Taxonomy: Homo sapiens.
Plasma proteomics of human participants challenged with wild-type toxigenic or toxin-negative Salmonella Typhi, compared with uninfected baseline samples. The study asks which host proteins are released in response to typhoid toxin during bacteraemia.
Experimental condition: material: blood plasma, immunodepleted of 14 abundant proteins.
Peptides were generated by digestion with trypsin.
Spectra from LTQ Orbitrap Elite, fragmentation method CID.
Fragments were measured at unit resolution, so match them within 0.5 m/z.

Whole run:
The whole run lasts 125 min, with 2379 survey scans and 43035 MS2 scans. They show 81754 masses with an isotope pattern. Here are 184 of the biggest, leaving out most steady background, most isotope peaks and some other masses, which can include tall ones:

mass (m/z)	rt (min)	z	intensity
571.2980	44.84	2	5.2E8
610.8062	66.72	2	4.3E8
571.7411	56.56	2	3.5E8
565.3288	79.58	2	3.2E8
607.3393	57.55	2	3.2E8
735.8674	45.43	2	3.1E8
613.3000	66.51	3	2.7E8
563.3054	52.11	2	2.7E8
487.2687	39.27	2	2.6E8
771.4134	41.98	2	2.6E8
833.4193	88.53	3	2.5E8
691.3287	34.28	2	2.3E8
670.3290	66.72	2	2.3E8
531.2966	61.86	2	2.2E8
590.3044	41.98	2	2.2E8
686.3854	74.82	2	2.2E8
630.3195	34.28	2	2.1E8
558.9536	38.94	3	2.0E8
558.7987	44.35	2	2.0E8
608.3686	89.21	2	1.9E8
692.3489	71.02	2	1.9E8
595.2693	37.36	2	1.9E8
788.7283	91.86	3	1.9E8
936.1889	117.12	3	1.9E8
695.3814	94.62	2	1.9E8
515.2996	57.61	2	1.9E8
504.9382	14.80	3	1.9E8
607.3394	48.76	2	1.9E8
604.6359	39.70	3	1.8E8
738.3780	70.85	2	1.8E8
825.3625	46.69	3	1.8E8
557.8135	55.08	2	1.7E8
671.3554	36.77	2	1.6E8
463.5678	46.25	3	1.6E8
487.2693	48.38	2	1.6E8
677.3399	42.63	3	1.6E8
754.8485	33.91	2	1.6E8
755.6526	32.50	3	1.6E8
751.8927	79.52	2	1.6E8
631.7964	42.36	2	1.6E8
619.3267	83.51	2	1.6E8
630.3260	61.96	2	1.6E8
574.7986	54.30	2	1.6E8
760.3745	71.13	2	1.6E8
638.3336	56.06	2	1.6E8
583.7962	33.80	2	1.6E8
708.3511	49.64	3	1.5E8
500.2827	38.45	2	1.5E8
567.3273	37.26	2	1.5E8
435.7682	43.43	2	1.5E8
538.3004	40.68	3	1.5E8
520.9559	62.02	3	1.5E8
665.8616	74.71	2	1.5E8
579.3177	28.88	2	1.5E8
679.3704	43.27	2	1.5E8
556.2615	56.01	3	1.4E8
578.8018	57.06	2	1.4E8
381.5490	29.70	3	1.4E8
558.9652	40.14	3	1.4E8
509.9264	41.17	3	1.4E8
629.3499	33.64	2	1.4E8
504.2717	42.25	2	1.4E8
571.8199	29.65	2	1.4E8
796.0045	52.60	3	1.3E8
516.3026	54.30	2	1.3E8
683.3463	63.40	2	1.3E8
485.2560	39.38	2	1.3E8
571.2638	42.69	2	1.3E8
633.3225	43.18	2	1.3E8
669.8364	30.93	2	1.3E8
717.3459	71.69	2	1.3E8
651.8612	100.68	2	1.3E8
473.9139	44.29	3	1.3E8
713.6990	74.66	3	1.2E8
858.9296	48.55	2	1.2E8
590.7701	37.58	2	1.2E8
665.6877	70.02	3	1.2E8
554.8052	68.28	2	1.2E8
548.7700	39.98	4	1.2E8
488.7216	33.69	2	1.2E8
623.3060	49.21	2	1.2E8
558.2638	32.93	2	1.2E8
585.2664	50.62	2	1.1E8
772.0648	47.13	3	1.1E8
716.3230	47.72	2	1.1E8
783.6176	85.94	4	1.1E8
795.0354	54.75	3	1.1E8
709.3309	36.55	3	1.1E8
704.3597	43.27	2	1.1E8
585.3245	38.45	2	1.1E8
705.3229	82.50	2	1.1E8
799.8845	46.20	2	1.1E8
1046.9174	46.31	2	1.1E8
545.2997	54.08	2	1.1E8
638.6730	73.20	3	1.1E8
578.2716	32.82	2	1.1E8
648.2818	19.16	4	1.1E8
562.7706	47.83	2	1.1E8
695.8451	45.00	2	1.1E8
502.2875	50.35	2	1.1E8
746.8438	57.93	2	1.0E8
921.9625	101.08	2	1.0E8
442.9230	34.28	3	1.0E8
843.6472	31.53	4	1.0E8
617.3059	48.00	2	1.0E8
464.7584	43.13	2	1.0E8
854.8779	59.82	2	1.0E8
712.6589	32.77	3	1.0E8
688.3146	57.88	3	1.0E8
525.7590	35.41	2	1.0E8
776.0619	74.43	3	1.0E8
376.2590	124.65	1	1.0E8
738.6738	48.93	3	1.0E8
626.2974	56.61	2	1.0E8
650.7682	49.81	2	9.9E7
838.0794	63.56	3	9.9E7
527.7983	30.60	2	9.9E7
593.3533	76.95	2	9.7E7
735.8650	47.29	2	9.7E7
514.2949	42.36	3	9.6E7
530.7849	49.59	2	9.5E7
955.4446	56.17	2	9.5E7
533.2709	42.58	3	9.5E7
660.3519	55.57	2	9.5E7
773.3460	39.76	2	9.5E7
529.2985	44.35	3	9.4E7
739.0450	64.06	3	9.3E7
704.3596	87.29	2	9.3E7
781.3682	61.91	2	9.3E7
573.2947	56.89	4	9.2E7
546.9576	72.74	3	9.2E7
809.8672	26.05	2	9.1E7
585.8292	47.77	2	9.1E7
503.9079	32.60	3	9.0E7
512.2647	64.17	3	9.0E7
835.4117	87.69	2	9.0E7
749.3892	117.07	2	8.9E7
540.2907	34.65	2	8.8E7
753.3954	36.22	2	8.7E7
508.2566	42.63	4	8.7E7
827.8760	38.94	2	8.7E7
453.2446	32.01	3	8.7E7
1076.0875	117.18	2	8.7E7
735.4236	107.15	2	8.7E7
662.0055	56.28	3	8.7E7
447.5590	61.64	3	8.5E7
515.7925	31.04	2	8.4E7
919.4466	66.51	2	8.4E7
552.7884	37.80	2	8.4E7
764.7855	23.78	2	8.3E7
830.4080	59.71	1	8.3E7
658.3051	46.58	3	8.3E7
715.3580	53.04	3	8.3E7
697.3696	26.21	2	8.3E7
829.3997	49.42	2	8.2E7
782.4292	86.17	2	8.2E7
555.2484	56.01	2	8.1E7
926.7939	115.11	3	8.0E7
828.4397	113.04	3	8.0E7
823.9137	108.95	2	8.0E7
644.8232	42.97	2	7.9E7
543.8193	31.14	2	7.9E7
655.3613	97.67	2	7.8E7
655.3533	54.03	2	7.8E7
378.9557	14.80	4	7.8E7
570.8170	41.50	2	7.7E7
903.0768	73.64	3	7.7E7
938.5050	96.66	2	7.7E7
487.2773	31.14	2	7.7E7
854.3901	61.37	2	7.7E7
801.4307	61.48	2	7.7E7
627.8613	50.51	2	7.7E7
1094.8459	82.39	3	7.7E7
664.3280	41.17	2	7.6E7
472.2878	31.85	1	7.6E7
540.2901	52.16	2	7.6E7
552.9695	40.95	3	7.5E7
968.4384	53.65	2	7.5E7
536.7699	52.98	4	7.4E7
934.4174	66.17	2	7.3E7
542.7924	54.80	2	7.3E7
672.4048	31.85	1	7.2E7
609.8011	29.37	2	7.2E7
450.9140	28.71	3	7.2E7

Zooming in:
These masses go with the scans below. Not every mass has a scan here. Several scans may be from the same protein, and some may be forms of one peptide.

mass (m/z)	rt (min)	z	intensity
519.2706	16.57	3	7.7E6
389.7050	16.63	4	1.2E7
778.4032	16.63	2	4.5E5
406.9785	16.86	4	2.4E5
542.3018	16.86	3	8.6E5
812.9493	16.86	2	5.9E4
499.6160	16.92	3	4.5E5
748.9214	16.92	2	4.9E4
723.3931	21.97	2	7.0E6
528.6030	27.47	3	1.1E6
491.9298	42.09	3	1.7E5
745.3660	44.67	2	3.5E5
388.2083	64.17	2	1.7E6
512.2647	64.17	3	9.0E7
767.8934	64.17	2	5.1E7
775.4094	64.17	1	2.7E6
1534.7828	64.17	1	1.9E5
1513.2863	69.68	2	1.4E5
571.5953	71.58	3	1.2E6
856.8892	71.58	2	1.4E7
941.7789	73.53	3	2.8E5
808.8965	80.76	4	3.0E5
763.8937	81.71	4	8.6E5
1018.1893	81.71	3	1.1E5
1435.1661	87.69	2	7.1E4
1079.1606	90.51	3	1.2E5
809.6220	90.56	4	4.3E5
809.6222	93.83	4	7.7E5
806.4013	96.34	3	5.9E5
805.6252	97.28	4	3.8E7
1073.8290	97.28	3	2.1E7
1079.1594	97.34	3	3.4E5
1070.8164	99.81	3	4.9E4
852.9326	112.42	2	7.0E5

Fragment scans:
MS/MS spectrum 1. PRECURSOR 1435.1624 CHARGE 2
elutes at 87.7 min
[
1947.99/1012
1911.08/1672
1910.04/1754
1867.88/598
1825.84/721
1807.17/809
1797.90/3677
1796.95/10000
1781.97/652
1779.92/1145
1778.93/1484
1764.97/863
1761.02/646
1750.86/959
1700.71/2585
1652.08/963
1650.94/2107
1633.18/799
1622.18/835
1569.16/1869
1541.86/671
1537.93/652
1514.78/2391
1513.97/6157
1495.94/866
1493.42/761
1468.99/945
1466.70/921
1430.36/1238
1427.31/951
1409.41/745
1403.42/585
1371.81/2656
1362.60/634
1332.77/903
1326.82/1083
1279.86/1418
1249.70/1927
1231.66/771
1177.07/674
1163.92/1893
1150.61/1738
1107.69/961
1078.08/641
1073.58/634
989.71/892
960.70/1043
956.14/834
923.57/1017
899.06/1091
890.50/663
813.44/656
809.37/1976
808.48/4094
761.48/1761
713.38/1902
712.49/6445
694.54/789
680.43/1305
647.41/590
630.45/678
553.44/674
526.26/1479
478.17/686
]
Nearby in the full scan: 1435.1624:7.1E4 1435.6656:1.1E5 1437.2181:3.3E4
Top candidate: [+27.9949]-SGAQATWTELPWPHEKVDGALC[+57.0215]MEK
Assignment confidence: 30%
Also possible: S[+27.9949]GAQATWTELPWPHEKVDGALC[+57.0215]MEK [5%]
Peak identities (top candidate):
mz,ion
1796.95,y(15)
712.49,b(7)-18
1513.97,y(13)
808.48,y(7)
1797.90,y(15)+i
1514.78,y(13)+i
809.37,y(7)+i
1249.70,y(21)^2
1163.92,y(19)^2
1910.04,y(16)
1150.61,y(10)
1911.08,y(16)+i
1778.93,y(15)-18
526.26,b(6)-18
1279.86,y(11)
680.43,y(5)
899.06,y(15)^2
923.57,y(8)
813.44,b(8)-18
1073.58,b(10)

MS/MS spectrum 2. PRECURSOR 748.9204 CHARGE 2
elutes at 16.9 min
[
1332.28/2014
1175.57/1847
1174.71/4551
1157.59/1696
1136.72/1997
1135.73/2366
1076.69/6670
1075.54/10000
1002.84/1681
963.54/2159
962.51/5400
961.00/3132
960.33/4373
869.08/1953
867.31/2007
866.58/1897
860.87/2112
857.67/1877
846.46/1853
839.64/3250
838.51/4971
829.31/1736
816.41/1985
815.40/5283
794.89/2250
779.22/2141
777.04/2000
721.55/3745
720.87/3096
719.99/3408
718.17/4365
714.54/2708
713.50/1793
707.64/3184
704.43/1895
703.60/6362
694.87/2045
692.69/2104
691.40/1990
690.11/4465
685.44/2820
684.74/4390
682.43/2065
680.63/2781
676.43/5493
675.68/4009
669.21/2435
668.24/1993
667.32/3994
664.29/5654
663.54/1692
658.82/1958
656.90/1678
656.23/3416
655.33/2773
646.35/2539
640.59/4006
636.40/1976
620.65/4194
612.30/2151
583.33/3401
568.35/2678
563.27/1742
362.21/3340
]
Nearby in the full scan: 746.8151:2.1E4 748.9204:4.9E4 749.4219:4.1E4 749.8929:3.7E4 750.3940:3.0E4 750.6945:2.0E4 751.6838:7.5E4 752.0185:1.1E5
Top candidate: KGHVLFRPTVSQQ
Assignment confidence: 99%
Also possible: none found
Peak identities:
mz,ion
1075.54,y(9)
1076.69,y(9)+i
962.51,y(8)
815.40,y(7)
838.51,b(7)
1174.71,y(10)
362.21,y(3)
839.64,b(7)+i
568.35,b(10)^2
1135.73,b(10)
963.54,y(8)+i
682.43,b(6)
1136.72,b(10)+i
816.41,y(7)+i
1175.57,y(10)+i
1157.59,y(10)-17

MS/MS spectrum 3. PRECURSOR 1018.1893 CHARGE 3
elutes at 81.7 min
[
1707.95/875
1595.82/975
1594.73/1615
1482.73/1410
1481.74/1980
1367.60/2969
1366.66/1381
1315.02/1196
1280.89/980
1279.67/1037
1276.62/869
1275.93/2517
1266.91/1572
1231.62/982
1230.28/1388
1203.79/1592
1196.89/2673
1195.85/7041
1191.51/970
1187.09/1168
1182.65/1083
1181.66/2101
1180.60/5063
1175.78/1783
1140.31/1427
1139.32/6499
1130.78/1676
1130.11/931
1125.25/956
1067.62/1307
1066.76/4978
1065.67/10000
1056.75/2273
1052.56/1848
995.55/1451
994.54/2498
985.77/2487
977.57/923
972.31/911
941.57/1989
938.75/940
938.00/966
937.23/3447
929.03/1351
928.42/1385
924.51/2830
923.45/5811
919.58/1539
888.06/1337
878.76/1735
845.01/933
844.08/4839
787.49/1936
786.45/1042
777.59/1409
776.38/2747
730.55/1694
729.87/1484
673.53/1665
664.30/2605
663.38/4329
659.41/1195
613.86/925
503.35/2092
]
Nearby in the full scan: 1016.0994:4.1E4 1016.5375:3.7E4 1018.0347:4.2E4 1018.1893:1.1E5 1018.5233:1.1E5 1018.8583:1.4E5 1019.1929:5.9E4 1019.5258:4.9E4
Top candidate: [+27.9949]-RLEKEVGTPHGIILDSVDAAFIC[+57.0215]PGSSR
Assignment confidence: 60%
Also possible: RLEK[+27.9949]EVGTPHGIILDSVDAAFIC[+57.0215]PGSSR [10%]
Peak identities (top candidate):
mz,ion
1065.67,y(10) or b(20)^2
1195.85,b(22)^2
1139.32,b(21)^2
923.45,y(8)
1180.60,y(11)
844.08,b(15)^2
663.38,y(6)
937.23,b(17)^2
776.38,y(7)
1275.93,b(23)^2
994.54,y(9)
985.77,b(18)-18^2
1056.75,y(20)^2 or b(20)-18^2
1181.66,y(11)+i
503.35,y(5)
941.57,b(8)
1481.74,y(14)
1175.78,b(10)
878.76,b(16)-18^2
673.53,b(12)^2
1594.73,y(15)
1266.91,b(23)-18^2
995.55,y(9)+i
1482.73,y(14)+i
1366.66,y(13)
786.45,b(14)^2
1279.67,y(12)
1595.82,y(15)+i
1130.11,b(21)-18^2
1707.95,y(16)

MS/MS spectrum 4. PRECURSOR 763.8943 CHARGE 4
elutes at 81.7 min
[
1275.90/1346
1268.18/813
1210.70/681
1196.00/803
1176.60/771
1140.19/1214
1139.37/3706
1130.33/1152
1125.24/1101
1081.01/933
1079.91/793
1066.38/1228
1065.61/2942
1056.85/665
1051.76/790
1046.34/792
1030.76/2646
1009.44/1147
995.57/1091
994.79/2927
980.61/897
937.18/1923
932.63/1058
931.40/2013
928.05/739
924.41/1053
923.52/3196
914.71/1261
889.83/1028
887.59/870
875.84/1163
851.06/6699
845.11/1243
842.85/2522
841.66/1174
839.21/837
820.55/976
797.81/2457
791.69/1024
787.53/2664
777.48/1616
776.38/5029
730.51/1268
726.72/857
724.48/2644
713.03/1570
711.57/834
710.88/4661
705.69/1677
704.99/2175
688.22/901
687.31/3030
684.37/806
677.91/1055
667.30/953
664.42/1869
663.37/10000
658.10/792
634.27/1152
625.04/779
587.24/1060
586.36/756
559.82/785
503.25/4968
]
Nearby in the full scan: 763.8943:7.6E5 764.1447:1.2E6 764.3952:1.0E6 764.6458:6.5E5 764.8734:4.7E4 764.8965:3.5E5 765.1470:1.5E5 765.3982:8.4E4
Top candidate: [+27.9949]-RLEKEVGTPHGIILDSVDAAFIC[+57.0215]PGSSR
Assignment confidence: 25%
Also possible: RLEK[+27.9949]EVGTPHGIILDSVDAAFIC[+57.0215]PGSSR [5%]
Peak identities (top candidate):
mz,ion
663.37,y(6)
851.06,b(23)^3
776.38,y(7)
503.25,y(5)
710.88,b(20)^3
1139.37,b(21)^2
923.52,y(8)
687.31,b(19)^3
1065.61,y(10)
994.79,b(18)^2
797.81,y(15)^2 or b(22)^3
937.18,b(17)^2
664.42,y(6)+i
777.48,y(7)+i
1275.90,b(23)^2
1130.33,b(21)-18^2
924.41,y(8)+i
887.59,b(16)^2
684.37,b(5)
1196.00,b(22)^2
625.04,b(17)^3
928.05,b(17)-18^2

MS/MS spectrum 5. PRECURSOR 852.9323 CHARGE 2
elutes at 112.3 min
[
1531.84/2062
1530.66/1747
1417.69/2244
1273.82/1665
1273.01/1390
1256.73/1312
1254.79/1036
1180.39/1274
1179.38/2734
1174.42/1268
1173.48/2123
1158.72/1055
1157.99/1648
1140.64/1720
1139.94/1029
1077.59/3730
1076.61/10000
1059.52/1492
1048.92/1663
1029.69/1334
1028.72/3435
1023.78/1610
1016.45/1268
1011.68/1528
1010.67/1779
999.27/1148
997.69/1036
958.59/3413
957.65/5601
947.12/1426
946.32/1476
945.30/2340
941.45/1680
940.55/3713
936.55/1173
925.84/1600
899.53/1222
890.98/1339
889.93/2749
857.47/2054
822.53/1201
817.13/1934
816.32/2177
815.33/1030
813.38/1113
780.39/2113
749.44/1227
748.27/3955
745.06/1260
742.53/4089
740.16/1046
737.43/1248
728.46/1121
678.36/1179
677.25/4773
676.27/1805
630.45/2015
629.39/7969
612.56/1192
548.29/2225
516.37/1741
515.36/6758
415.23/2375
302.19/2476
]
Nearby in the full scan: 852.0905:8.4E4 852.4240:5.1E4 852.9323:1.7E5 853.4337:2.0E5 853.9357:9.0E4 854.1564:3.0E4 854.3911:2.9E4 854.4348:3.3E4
Top candidate: [+27.9949]-GFSLDEATNLNGGLLR
Assignment confidence: 90%
Also possible: none found
Peak identities:
mz,ion
1076.61,b(10)
629.39,y(6)
515.36,y(5)
957.65,y(9)
677.25,b(6)
742.53,y(7)
748.27,b(7)
1077.59,b(10)+i
940.55,y(9)-17
1028.72,y(10)
958.59,y(9)+i
302.19,b(3)-18
415.23,b(4)-18
1417.69,b(14)
548.29,b(5)
1173.48,b(11)-17
1531.84,b(15)+i
630.45,y(6)+i
1530.66,b(15)
516.37,y(5)+i
1140.64,y(11)-17
941.45,y(9)-17+i
1059.52,b(10)-17
1029.69,y(10)+i
1174.42,b(11)-17+i
749.44,b(7)+i
678.36,b(6)+i

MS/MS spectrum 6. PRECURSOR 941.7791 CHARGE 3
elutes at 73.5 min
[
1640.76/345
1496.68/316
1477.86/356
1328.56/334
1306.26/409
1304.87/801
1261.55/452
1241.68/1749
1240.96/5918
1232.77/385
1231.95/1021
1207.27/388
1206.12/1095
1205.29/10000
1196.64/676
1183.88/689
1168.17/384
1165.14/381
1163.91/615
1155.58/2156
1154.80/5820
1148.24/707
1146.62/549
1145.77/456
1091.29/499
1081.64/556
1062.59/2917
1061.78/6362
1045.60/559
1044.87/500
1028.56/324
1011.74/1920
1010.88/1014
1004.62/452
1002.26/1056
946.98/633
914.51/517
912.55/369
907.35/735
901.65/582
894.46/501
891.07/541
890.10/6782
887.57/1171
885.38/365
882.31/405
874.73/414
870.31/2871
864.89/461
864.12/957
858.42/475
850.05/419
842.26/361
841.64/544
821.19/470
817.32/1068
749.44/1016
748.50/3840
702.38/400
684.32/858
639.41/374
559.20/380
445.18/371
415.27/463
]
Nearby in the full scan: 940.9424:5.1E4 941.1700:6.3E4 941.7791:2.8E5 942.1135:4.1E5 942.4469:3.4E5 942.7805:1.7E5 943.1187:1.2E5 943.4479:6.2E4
Top candidate: SGAQATWTELPWPHEKVD[-18.0106]GALC[+57.0215]MEK
Assignment confidence: 40%
Also possible: SGAQATWTELPWPHEKVDGALC[+57.0215]ME[-18.0106]K [40%]; SGAQATWTELPWPHE[-18.0106]KVDGALC[+57.0215]MEK [5%]
Peak identities (top candidate):
mz,ion
1205.29,y(20)^2
890.10,y(15)^2
1061.78,y(18)^2
1240.96,y(21)^2
1154.80,y(19)^2
748.50,y(13)^2
870.31,y(22)^3
1002.26,y(17)-18^2
1231.95,y(21)-18^2 or y(21)-17^2
1010.88,y(17)^2
864.12,y(22)-18^3
684.32,b(7)-18
1304.87,y(22)^2
1045.60,b(10)
841.64,y(14)^2
415.27,b(5)
1004.62,y(9)
1261.55,y(11)
702.38,b(7)
1328.56,b(12)

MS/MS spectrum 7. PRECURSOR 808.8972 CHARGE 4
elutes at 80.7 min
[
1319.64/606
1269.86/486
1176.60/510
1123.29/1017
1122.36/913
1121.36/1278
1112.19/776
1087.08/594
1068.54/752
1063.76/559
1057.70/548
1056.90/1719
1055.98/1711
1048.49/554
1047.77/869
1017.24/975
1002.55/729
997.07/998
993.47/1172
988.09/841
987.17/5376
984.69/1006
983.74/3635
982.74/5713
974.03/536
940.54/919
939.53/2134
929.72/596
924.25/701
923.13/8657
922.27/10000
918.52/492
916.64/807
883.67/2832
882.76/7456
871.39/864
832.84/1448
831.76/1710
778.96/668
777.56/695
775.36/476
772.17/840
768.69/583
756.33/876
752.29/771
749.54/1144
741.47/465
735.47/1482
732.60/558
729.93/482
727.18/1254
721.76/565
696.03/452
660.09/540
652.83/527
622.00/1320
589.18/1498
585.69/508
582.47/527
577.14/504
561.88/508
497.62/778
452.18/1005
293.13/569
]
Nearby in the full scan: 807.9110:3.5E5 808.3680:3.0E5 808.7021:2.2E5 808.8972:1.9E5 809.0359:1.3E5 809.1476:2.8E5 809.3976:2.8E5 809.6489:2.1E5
Top candidate: ADVQAHGEGQEFSITC[+57.0215]LVDEEEMKKLLR
Assignment confidence: 90%
Also possible: none found
Peak identities:
mz,ion
922.27,b(17)^2
882.76,y(14)^2
982.74,y(16)^2
1055.98,y(17)^2
735.47,b(14)^2
993.47,b(10)
871.39,y(22)^3
561.88,b(11)^2

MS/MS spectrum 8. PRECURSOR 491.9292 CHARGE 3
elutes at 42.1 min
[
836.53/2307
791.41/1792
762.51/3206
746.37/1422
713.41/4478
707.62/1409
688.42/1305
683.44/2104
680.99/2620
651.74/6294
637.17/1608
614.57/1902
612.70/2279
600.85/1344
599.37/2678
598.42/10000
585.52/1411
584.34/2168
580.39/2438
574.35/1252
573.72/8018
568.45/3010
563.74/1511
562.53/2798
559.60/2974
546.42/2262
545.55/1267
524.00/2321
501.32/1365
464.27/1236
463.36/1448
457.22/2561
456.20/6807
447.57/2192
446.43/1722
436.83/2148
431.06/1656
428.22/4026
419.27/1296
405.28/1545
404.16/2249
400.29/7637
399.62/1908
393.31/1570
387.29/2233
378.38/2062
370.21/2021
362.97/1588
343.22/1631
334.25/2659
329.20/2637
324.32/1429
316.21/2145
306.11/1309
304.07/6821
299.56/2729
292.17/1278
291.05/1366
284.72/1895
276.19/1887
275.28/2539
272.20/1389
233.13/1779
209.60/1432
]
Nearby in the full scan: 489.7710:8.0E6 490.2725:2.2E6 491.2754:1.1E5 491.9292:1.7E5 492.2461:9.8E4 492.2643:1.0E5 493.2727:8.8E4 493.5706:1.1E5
Top candidate: [+27.9949]-GDKVWVYPPEKK
Assignment confidence: 80%
Also possible: GDK[+27.9949]VWVYPPEKK [10%]
Peak identities (top candidate):
mz,ion
598.42,y(5)
573.72,y(9)^2
400.29,a(4)
713.41,b(6)
428.22,b(4)
599.37,y(5)+i
329.20,b(3)
275.28,y(2)
580.39,y(5)-18
524.00,y(8)^2
387.29,y(3)-17
431.06,y(7)^2
501.32,y(4)

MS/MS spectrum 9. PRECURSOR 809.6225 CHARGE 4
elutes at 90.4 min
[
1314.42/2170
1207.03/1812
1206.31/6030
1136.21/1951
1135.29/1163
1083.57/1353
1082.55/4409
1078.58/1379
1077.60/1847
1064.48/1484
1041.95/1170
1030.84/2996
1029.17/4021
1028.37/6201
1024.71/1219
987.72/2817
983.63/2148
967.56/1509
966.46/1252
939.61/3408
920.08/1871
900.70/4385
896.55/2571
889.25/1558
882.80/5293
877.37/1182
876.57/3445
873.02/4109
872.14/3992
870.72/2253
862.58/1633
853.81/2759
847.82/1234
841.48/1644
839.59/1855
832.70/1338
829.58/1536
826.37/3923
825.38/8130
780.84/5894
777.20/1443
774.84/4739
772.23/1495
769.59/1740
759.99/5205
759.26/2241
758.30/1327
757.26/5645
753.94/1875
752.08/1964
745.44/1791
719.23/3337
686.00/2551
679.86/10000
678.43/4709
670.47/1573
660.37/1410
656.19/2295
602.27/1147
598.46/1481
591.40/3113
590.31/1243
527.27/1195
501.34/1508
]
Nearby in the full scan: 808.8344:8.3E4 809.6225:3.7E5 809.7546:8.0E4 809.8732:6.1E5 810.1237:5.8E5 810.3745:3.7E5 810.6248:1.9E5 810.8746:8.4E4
Top candidate: DGW[+15.9949]HSWPIAHQWPQGPSAVDAAFSWEEK
Assignment confidence: 20%
Also possible: DGWHSW[+15.9949]PIAHQWPQGPSAVDAAFSWEEK [20%]; DGWHSWPIAHQW[+15.9949]PQGPSAVDAAFSWEEK [15%]; DGWHSWP[+15.9949]IAHQWPQGPSAVDAAFSWEEK [10%]
Peak identities (top candidate):
mz,ion
825.38,y(6)
1028.37,b(18)^2
1206.31,b(22)^2
780.84,b(21)^3
757.26,b(20)^3
882.80,b(24)^3
678.43,y(5)
1082.55,y(9)
900.70,b(15)^2
872.14,b(14)^2
826.37,y(6)+i
591.40,y(4)
896.55,y(7)
983.63,b(17)-18^2
1077.60,b(19)^2
670.47,y(12)^2
967.56,y(8)
660.37,y(5)-18
1083.57,y(9)+i
1135.29,b(20)^2

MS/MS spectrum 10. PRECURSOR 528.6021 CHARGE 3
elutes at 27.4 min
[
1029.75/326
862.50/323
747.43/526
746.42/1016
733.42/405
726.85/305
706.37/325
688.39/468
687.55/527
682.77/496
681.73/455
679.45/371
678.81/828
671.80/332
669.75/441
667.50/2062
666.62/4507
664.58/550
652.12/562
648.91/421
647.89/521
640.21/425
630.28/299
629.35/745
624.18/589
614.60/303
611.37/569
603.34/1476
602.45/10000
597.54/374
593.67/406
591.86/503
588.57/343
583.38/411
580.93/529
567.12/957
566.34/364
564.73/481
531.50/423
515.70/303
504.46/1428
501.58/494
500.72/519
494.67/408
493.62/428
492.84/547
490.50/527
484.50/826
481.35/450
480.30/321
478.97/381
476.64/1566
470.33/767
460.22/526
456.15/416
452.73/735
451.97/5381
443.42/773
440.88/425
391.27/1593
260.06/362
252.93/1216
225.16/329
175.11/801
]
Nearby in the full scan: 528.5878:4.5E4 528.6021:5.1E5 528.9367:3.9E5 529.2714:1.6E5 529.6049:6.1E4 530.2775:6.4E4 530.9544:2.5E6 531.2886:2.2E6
Top candidate: [+27.9949]-SHKWDRELISER
Assignment confidence: 65%
Also possible: S[+27.9949]HKWDRELISER [20%]
Peak identities (top candidate):
mz,ion
602.45,y(9)^2
451.97,y(7)^2
666.62,y(10)^2
391.27,y(3)
504.46,y(4)
252.93,b(2) or y(4)^2
746.42,y(6)
567.12,b(4)
484.50,b(7)^2
175.11,y(1)
747.43,y(6)+i
225.16,a(2)

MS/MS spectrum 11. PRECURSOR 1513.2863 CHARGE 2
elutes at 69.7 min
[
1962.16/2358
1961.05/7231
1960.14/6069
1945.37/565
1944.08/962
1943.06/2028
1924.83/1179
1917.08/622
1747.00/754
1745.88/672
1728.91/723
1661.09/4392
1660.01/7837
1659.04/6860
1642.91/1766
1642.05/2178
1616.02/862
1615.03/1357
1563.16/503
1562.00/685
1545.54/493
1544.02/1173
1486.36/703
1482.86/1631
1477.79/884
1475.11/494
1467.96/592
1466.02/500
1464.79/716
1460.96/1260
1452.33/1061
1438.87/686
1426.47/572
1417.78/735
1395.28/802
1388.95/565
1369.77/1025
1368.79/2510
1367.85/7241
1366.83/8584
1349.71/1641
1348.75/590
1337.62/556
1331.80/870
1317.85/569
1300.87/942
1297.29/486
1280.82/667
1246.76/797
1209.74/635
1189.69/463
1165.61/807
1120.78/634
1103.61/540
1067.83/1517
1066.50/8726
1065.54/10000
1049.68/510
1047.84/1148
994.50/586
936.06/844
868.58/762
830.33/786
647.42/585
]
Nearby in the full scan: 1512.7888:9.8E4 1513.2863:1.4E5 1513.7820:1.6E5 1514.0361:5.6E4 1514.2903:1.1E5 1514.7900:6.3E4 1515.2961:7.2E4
Top candidate: RLEKEVGTPHGIILDSVDAAFIC[+57.0215]PGSSR isolated at M+1
Assignment confidence: 60%
Also possible: none found
Peak identities:
mz,ion
1065.54,y(10)
1366.83,y(13)
1660.01,b(15)+i
1367.85,y(13)+i
1961.05,b(18)+i
1659.04,b(15)
1960.14,b(18)
1642.05,b(15)-17
1943.06,b(18)-17
1642.91,b(15)-17+i
1349.71,y(13)-17
1544.02,b(14)
1047.84,y(20)-18^2
1944.08,b(18)-17+i
1300.87,b(12)-17
1464.79,y(14)-17
1348.75,y(13)-18
994.50,y(9)
1317.85,b(12)

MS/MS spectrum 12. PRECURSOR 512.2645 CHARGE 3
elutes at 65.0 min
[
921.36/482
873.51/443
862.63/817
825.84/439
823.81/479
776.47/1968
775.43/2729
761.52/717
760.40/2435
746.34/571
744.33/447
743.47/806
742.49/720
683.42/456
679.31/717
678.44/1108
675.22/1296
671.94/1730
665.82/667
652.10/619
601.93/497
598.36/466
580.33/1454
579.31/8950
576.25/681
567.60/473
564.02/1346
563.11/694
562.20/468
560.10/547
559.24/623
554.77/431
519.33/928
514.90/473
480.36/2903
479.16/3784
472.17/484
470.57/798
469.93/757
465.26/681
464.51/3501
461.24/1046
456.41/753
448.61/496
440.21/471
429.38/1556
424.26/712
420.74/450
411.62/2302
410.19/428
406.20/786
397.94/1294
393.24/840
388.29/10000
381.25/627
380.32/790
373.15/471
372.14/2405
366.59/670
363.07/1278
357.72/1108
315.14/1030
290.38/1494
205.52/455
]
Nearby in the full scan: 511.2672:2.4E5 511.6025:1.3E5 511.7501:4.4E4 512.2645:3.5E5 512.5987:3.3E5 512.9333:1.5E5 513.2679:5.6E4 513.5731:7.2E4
Top candidate: WKNFPSPVDAAFR
Assignment confidence: 99%
Also possible: none found
Peak identities:
mz,ion
388.29,y(7)^2
579.31,y(5)
479.16,b(8)^2
464.51,y(4)
775.43,y(7)
760.40,b(6)
671.94,b(12)-18^2
429.38,b(7)^2 or b(3)
290.38,y(5)^2
580.33,y(5)+i
675.22,y(12)^2
678.44,y(6)
315.14,b(2)
393.24,y(3)
862.63,y(8)
761.52,b(6)+i
576.25,b(4)

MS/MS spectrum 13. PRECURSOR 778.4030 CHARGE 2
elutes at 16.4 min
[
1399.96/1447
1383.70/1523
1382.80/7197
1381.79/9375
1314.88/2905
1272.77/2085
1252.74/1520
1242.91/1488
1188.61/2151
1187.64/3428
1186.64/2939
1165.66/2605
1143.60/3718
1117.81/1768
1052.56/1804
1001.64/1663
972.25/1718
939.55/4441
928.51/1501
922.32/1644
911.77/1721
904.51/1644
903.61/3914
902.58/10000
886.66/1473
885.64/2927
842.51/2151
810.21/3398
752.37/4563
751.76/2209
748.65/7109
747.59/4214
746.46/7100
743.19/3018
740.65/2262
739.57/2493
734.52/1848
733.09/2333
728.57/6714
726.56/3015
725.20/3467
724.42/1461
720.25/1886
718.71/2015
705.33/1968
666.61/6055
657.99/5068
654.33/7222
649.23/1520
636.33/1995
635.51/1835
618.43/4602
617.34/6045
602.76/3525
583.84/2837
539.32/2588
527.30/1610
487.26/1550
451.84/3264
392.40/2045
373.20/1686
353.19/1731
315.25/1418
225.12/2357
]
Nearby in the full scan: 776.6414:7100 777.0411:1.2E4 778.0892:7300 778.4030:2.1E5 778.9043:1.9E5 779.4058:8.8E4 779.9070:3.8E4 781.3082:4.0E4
Top candidate: SHKWDRELISER
Assignment confidence: 99%
Also possible: none found
Peak identities:
mz,ion
902.58,y(7)
1381.79,b(11)
654.33,b(5)
1382.80,b(11)+i
746.46,y(6)
666.61,y(10)^2
617.34,y(5)
939.55,b(7)
747.59,y(6)+i
903.61,y(7)+i
602.76,y(9)^2
451.84,y(7)^2
1186.64,y(9)-17
1165.66,b(9)
539.32,b(4)
225.12,b(2)
636.33,b(5)-18
1052.56,b(8)
353.19,b(3)
373.20,y(3)-18
487.26,y(4)-17
1252.74,b(10)

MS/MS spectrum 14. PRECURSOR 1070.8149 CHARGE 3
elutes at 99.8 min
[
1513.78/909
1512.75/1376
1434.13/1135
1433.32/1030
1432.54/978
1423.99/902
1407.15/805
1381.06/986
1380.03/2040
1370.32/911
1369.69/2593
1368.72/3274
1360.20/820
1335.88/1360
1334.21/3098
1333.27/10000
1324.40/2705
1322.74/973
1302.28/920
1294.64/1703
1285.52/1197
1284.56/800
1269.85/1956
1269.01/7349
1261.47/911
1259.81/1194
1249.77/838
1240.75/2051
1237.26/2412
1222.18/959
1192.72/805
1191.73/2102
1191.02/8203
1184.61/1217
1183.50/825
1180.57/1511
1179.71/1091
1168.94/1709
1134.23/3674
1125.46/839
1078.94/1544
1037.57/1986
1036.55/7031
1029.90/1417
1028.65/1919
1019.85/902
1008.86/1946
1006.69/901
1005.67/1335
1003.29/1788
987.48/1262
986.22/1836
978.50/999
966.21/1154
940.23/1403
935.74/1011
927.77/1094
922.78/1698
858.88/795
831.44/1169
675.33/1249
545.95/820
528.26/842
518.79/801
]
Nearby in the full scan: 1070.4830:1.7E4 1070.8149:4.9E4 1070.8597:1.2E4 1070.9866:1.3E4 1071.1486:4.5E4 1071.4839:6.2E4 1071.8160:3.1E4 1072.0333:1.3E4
Top candidate: GEC[+57.0215]QAEGVLFFQGDREWFW[+15.9949]DLATGTM[+15.9949]K
Assignment confidence: 70%
Also possible: none found
Peak identities:
mz,ion
1333.27,y(22)^2
1191.02,y(19)^2
1269.01,y(21)^2
1036.55,y(9)-18
1134.23,y(18)^2
1368.72,y(23)^2
1380.03,b(23)^2
1037.57,y(9)-18+i
922.78,y(15)^2
1078.94,b(18)^2
1512.75,y(25)^2
1005.67,b(17)^2
675.33,b(6)
1184.61,y(10)-17
831.44,b(8)
1432.54,y(24)^2
1183.50,y(10)-18

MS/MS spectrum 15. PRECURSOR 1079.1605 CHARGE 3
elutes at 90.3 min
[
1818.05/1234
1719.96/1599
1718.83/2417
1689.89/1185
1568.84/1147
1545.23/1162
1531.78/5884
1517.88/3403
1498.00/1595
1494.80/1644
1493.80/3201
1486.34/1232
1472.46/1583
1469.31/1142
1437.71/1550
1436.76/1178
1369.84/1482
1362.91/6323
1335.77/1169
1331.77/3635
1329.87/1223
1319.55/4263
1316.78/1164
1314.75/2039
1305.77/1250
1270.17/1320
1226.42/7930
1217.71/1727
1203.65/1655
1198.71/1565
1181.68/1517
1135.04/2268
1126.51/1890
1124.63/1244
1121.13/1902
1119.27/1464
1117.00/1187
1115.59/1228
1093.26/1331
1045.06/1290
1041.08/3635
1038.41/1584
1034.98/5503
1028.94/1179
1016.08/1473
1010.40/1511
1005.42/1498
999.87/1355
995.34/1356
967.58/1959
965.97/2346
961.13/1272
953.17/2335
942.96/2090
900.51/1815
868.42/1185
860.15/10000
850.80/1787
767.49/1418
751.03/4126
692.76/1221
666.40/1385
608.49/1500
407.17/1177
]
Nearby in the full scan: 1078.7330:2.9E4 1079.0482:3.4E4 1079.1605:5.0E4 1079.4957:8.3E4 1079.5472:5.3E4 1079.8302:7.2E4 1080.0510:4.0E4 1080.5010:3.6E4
Top candidate: DGW[+15.9949]HSWPIAHQWPQGPSAVDAAFSWEEK
Assignment confidence: 35%
Also possible: none found
Peak identities:
mz,ion
860.15,y(16)^2
1226.42,y(22)^2
1362.91,y(24)^2
1531.78,y(26)^2
1319.55,y(23)^2
1041.08,y(27)^3
1331.77,b(11)
1517.88,b(12)
1493.80,y(14)
1718.83,y(16)
953.17,y(17)^2
1135.04,b(20)^2
967.58,y(8)
1121.13,y(20)^2
900.51,b(15)^2
1203.65,b(10)
1494.80,y(14)+i
1719.96,y(16)+i
1181.68,y(10)
767.49,b(6)-18
666.40,b(11)^2
1436.76,y(13)
1545.23,b(27)^2

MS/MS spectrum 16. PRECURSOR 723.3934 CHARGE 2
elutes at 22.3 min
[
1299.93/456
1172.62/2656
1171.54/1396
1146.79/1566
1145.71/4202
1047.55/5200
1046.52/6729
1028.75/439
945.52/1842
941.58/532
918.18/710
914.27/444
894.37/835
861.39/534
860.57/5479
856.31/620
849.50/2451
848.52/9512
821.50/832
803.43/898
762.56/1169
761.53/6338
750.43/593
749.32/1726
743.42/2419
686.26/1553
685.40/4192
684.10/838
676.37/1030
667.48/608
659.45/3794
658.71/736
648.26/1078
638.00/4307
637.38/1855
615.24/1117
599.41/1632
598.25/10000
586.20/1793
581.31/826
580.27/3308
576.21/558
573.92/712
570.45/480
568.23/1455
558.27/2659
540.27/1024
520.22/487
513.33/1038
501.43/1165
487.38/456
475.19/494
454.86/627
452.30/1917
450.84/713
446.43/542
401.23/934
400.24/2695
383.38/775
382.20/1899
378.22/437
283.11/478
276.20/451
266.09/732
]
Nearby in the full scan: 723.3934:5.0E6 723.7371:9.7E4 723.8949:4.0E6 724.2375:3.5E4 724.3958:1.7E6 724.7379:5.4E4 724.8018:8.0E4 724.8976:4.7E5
Top candidate: GDKVWVYPPEKK
Assignment confidence: 99%
Also possible: none found
Peak identities:
mz,ion
598.25,y(5)
848.52,b(7)
1046.52,y(8)
761.53,y(6)
860.57,y(7)
1047.55,y(8)+i
1145.71,y(9)
685.40,b(6)
400.24,b(4)
558.27,a(5)
849.50,b(7)+i
743.42,y(6)-18
382.20,b(4)-18
637.38,y(10)^2
945.52,b(8)
586.20,b(5)
599.41,y(5)+i
1146.79,y(9)+i
686.26,b(6)+i
568.23,b(5)-18
1171.54,b(10)
762.56,y(6)+i
501.43,y(4)
401.23,b(4)+i
667.48,b(6)-18
861.39,y(7)+i
283.11,b(3)-18
1299.93,b(11)
1028.75,y(8)-18

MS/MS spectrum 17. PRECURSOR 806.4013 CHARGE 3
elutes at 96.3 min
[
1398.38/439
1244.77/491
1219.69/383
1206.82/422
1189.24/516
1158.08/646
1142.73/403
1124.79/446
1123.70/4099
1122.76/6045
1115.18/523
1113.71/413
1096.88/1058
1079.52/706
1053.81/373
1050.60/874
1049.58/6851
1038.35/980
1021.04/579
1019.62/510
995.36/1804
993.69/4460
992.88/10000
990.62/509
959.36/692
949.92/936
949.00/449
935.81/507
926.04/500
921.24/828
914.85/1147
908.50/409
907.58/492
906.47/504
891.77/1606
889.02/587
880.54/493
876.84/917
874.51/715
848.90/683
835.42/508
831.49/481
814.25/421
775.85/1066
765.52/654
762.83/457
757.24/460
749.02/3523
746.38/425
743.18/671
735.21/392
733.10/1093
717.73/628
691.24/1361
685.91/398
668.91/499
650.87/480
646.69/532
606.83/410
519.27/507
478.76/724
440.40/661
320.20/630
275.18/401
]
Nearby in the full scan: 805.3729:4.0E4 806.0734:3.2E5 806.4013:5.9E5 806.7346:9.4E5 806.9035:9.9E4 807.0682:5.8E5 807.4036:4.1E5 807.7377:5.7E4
Top candidate: TAFISDFAVTADGN[+0.9840]AFIGDIKDK
Assignment confidence: 60%
Also possible: none found
Peak identities:
mz,ion
992.88,y(19)^2
1049.58,y(20)^2
1122.76,y(21)^2
749.02,y(21)^3
891.77,y(17)^2 or b(18)-18^2
733.10,b(15)-18^2 or y(14)^2
949.92,y(18)^2
320.20,b(3)
835.42,b(8)-18

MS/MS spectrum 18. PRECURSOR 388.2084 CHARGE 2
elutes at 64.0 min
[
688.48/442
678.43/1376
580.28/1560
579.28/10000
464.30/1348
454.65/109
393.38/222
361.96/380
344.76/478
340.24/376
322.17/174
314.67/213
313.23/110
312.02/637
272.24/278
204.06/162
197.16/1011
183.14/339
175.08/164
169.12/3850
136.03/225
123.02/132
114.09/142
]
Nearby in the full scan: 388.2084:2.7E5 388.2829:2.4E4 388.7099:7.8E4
Relative to scan 12, the neutral mass is about 759.37 Da lighter. The two peak together, so the shorter may have broken off the longer in the ion source. Shared peaks include scan 12's y(3), y(4), y(5) and y(6).
Top candidate: PVDAAFR
Assignment confidence: 99%
Also possible: none found
Peak identities:
mz,ion
579.28,y(5)
169.12,a(2)
580.28,y(5)+i
678.43,y(6)
464.30,y(4)
197.16,b(2)
393.38,y(3)
322.17,y(2)
175.08,y(1)

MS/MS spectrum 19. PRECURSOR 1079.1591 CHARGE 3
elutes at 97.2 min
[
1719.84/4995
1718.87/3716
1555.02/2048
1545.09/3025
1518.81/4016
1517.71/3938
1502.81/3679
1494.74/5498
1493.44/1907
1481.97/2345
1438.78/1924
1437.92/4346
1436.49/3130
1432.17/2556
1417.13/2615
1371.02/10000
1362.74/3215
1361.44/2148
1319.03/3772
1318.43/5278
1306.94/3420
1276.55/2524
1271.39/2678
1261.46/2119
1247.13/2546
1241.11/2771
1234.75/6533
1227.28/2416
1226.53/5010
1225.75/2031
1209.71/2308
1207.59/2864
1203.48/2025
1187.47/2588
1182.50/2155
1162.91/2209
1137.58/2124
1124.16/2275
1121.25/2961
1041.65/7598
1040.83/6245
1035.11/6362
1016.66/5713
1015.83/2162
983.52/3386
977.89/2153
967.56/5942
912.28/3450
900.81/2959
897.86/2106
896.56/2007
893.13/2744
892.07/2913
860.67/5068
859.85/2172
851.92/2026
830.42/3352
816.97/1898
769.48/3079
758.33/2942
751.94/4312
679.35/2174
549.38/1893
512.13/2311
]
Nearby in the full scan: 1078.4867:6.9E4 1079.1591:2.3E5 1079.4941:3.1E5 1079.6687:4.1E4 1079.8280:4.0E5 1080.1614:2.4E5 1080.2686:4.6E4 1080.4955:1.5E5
Top candidate: DGW[+15.9949]HSWPIAHQWPQGPSAVDAAFSWEEK
Assignment confidence: 30%
Also possible: none found
Peak identities:
mz,ion
967.56,y(8)
1226.53,y(22)^2
1518.81,b(12)+i
1517.71,b(12)
1319.03,y(23)^2
1718.87,y(16)
983.52,b(17)-18^2
1362.74,y(24)^2
1436.49,y(13)
1545.09,b(27)^2
1121.25,y(20)^2
900.81,b(15)^2
512.13,b(4)
859.85,y(16)^2
1203.48,b(10)
896.56,y(7)

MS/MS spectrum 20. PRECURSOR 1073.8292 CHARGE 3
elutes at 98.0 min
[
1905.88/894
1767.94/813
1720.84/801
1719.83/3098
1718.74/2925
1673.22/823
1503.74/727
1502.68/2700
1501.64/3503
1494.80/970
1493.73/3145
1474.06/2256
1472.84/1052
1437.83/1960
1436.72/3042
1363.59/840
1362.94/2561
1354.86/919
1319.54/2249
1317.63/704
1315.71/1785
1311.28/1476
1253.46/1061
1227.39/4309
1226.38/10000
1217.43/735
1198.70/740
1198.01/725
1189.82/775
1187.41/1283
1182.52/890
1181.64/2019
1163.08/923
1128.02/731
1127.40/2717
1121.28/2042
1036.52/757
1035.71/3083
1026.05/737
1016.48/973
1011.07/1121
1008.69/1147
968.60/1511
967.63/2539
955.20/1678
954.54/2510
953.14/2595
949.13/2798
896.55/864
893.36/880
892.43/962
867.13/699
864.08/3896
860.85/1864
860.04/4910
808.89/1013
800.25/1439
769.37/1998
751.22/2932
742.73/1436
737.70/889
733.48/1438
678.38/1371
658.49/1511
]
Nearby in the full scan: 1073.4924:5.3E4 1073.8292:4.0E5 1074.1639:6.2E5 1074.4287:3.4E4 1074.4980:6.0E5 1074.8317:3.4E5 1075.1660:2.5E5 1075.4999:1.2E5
Top candidate: DGWHSWPIAHQWPQGPSAVDAAFSWEEK
Assignment confidence: 99%
Also possible: none found
Peak identities:
mz,ion
1226.38,y(22)^2
860.04,y(16)^2
864.08,b(14)^2
1501.64,b(12)
1493.73,y(14)
1719.83,y(16)+i
1035.71,y(27)^3
1436.72,y(13)
1718.74,y(16)
1127.40,b(20)^2
1502.68,b(12)+i
953.14,y(17)^2
1362.94,y(24)^2
967.63,y(8)
954.54,y(25)^3
1319.54,y(23)^2
1121.28,y(20)^2
1181.64,y(10)
769.37,b(6)
1437.83,y(13)+i
658.49,b(11)^2
968.60,y(8)+i
800.25,b(13)^2
678.38,y(5)
1472.84,b(26)^2
1494.80,y(14)+i
892.43,b(15)^2
1182.52,y(10)+i
896.55,y(7)
1198.01,b(22)^2

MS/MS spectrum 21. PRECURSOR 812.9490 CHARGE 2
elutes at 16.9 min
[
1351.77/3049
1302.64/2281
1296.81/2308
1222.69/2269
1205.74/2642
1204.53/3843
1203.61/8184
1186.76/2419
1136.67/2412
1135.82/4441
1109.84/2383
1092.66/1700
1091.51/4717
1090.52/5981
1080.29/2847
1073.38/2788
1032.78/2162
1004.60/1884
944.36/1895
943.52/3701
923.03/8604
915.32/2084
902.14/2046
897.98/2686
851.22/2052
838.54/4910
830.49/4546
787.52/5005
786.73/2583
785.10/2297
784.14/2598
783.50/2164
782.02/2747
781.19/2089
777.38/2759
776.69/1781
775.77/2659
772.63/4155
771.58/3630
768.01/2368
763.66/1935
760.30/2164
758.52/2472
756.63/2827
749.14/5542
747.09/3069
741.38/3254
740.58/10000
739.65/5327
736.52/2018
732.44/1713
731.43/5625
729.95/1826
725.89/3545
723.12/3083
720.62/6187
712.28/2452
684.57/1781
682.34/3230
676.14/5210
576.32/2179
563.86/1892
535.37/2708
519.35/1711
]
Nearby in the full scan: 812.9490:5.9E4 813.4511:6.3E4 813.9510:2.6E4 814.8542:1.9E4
Relative to scan 2, the neutral mass is about 128.06 Da heavier. Recurring here: that scan's b(6), b(7) and b(10). Moved by the same mass: scan 2's y(7) to 943.52 (y(8) here), y(8) to 1090.52 (y(9) here), y(9) to 1203.61 (y(10) here), y(10) to 1302.64 (y(11) here).
Top candidate: KGHVLFRPTVSQQQ
Assignment confidence: 99%
Also possible: none found
Peak identities:
mz,ion
1203.61,y(10)
720.62,y(12)^2
1090.52,y(9)
749.14,y(13)^2
676.14,b(12)^2
787.52,y(7)
838.54,b(7)
1091.51,y(9)+i
1135.82,b(10)
1204.53,y(10)+i
943.52,y(8)
682.34,b(6)
535.37,b(5)
1136.67,b(10)+i
1302.64,y(11)
1222.69,b(11)
944.36,y(8)+i

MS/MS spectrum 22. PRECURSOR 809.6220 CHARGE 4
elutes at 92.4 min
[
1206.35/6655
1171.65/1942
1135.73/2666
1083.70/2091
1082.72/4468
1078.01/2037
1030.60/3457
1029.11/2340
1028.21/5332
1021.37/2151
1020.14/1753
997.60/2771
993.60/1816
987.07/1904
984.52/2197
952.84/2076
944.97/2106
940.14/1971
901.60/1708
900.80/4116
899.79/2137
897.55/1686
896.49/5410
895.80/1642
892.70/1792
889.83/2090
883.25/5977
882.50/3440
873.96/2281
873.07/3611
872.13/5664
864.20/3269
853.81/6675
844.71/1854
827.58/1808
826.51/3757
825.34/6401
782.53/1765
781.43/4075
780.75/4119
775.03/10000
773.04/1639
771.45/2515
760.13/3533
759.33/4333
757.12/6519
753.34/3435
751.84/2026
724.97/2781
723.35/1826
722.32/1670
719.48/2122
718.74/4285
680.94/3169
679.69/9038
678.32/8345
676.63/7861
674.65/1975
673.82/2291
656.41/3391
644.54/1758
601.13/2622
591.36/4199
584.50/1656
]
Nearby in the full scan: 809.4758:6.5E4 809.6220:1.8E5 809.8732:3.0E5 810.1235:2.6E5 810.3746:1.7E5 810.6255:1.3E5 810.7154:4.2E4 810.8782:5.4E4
Top candidate: none found

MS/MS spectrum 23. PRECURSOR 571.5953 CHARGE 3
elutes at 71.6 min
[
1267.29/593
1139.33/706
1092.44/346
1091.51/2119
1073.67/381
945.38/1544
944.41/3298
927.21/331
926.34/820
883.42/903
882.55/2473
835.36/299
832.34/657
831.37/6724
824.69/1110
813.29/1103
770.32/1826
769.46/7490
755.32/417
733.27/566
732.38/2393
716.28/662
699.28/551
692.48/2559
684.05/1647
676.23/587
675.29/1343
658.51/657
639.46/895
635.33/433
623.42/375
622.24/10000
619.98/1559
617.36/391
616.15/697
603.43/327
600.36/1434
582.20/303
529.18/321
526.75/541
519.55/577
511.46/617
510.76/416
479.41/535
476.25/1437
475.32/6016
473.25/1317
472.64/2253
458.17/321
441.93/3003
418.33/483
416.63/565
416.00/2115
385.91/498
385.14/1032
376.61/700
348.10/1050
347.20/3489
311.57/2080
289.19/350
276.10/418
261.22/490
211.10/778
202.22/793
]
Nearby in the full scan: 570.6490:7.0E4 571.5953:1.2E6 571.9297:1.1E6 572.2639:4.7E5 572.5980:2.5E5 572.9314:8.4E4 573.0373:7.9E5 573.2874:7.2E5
Top candidate: GEC[+57.0215]QAEGVLFFQGDR
Assignment confidence: 99%
Also possible: none found
Peak identities:
mz,ion
622.24,y(5)
769.46,y(6)
831.37,b(8)
475.32,y(4)
347.20,y(3) or b(3)
944.41,b(9)
441.93,y(7)^2
882.55,y(7)
732.38,b(7)
472.64,b(9)^2
1091.51,b(10)
770.32,y(6)+i
684.05,y(12)^2 or b(12)^2
619.98,y(11)^2 or b(11)^2
945.38,b(9)+i
476.25,y(4)+i
675.29,b(6)
813.29,b(8)-18
883.42,y(7)+i
832.34,b(8)+i
676.23,b(6)+i
733.27,b(7)+i
623.42,y(5)+i
1092.44,b(10)+i
529.18,b(5)-17

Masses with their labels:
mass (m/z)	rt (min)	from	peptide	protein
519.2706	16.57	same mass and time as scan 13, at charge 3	SHKWDRELISER	HPX
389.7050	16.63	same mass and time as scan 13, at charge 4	SHKWDRELISER	HPX
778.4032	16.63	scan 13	SHKWDRELISER	HPX
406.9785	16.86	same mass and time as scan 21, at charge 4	KGHVLFRPTVSQQQ	ITIH1
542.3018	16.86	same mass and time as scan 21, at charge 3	KGHVLFRPTVSQQQ	ITIH1
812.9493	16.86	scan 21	KGHVLFRPTVSQQQ	ITIH1
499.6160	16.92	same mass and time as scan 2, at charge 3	KGHVLFRPTVSQQ	ITIH1
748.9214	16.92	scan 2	KGHVLFRPTVSQQ	ITIH1
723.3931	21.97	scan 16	GDKVWVYPPEKK	HPX
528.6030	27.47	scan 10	[+27.9949]-SHKWDRELISER (site uncertain)	HPX
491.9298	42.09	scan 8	[+27.9949]-GDKVWVYPPEKK (site uncertain)	HPX
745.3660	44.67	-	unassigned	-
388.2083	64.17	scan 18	PVDAAFR	HPX
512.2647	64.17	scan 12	WKNFPSPVDAAFR	HPX
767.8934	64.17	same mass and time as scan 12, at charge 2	WKNFPSPVDAAFR	HPX
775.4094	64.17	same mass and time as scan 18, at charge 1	PVDAAFR	HPX
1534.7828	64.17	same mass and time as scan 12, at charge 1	WKNFPSPVDAAFR	HPX
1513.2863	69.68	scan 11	RLEKEVGTPHGIILDSVDAAFIC[+57.0215]PGSSR isolated at M+1 (uncertain)	HPX, if the peptide is right
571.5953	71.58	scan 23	GEC[+57.0215]QAEGVLFFQGDR	HPX
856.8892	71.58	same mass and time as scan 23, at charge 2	GEC[+57.0215]QAEGVLFFQGDR	HPX
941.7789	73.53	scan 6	SGAQATWTELPWPHEKVD[-18.0106]GALC[+57.0215]MEK (site uncertain)	HPX
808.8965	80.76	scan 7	ADVQAHGEGQEFSITC[+57.0215]LVDEEEMKKLLR	ITIH1
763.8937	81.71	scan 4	[+27.9949]-RLEKEVGTPHGIILDSVDAAFIC[+57.0215]PGSSR (only a guess)	HPX, if the peptide is right
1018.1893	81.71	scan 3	[+27.9949]-RLEKEVGTPHGIILDSVDAAFIC[+57.0215]PGSSR (uncertain)	HPX, if the peptide is right
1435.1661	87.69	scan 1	[+27.9949]-SGAQATWTELPWPHEKVDGALC[+57.0215]MEK (only a guess)	HPX, if the peptide is right
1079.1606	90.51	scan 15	DGW[+15.9949]HSWPIAHQWPQGPSAVDAAFSWEEK (only a guess)	HPX, if the peptide is right
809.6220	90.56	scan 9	DGW[+15.9949]HSWPIAHQWPQGPSAVDAAFSWEEK (only a guess)	HPX, if the peptide is right
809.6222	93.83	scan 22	unassigned	-
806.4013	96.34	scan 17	TAFISDFAVTADGN[+0.9840]AFIGDIKDK (uncertain)	ITIH1, if the peptide is right
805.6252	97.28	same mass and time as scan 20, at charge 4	DGWHSWPIAHQWPQGPSAVDAAFSWEEK	HPX
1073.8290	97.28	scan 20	DGWHSWPIAHQWPQGPSAVDAAFSWEEK	HPX
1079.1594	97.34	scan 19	DGW[+15.9949]HSWPIAHQWPQGPSAVDAAFSWEEK (only a guess)	HPX, if the peptide is right
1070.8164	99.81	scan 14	GEC[+57.0215]QAEGVLFFQGDREWFW[+15.9949]DLATGTM[+15.9949]K (uncertain)	HPX, if the peptide is right
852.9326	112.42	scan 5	[+27.9949]-GFSLDEATNLNGGLLR	ITIH1

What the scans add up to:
- Scans 2, 5, 7 and 21: 4 peptides of Inter-alpha-trypsin inhibitor heavy chain H1 (ITIH1, P19827). These scans cover residues 229-242, 361-376 and 525-552 of its 911 residues. Scan 17 may belong here too.
- Scans 6, 8, 10, 12, 13, 16, 18, 20 and 23: 7 peptides of Hemopexin (HPX, P02790). These scans cover residues 78-102, 113-124, 152-166, 290-317 and 387-411 of its 462 residues. Scans 1, 3, 4, 9, 11, 14, 15 and 19 may belong here too.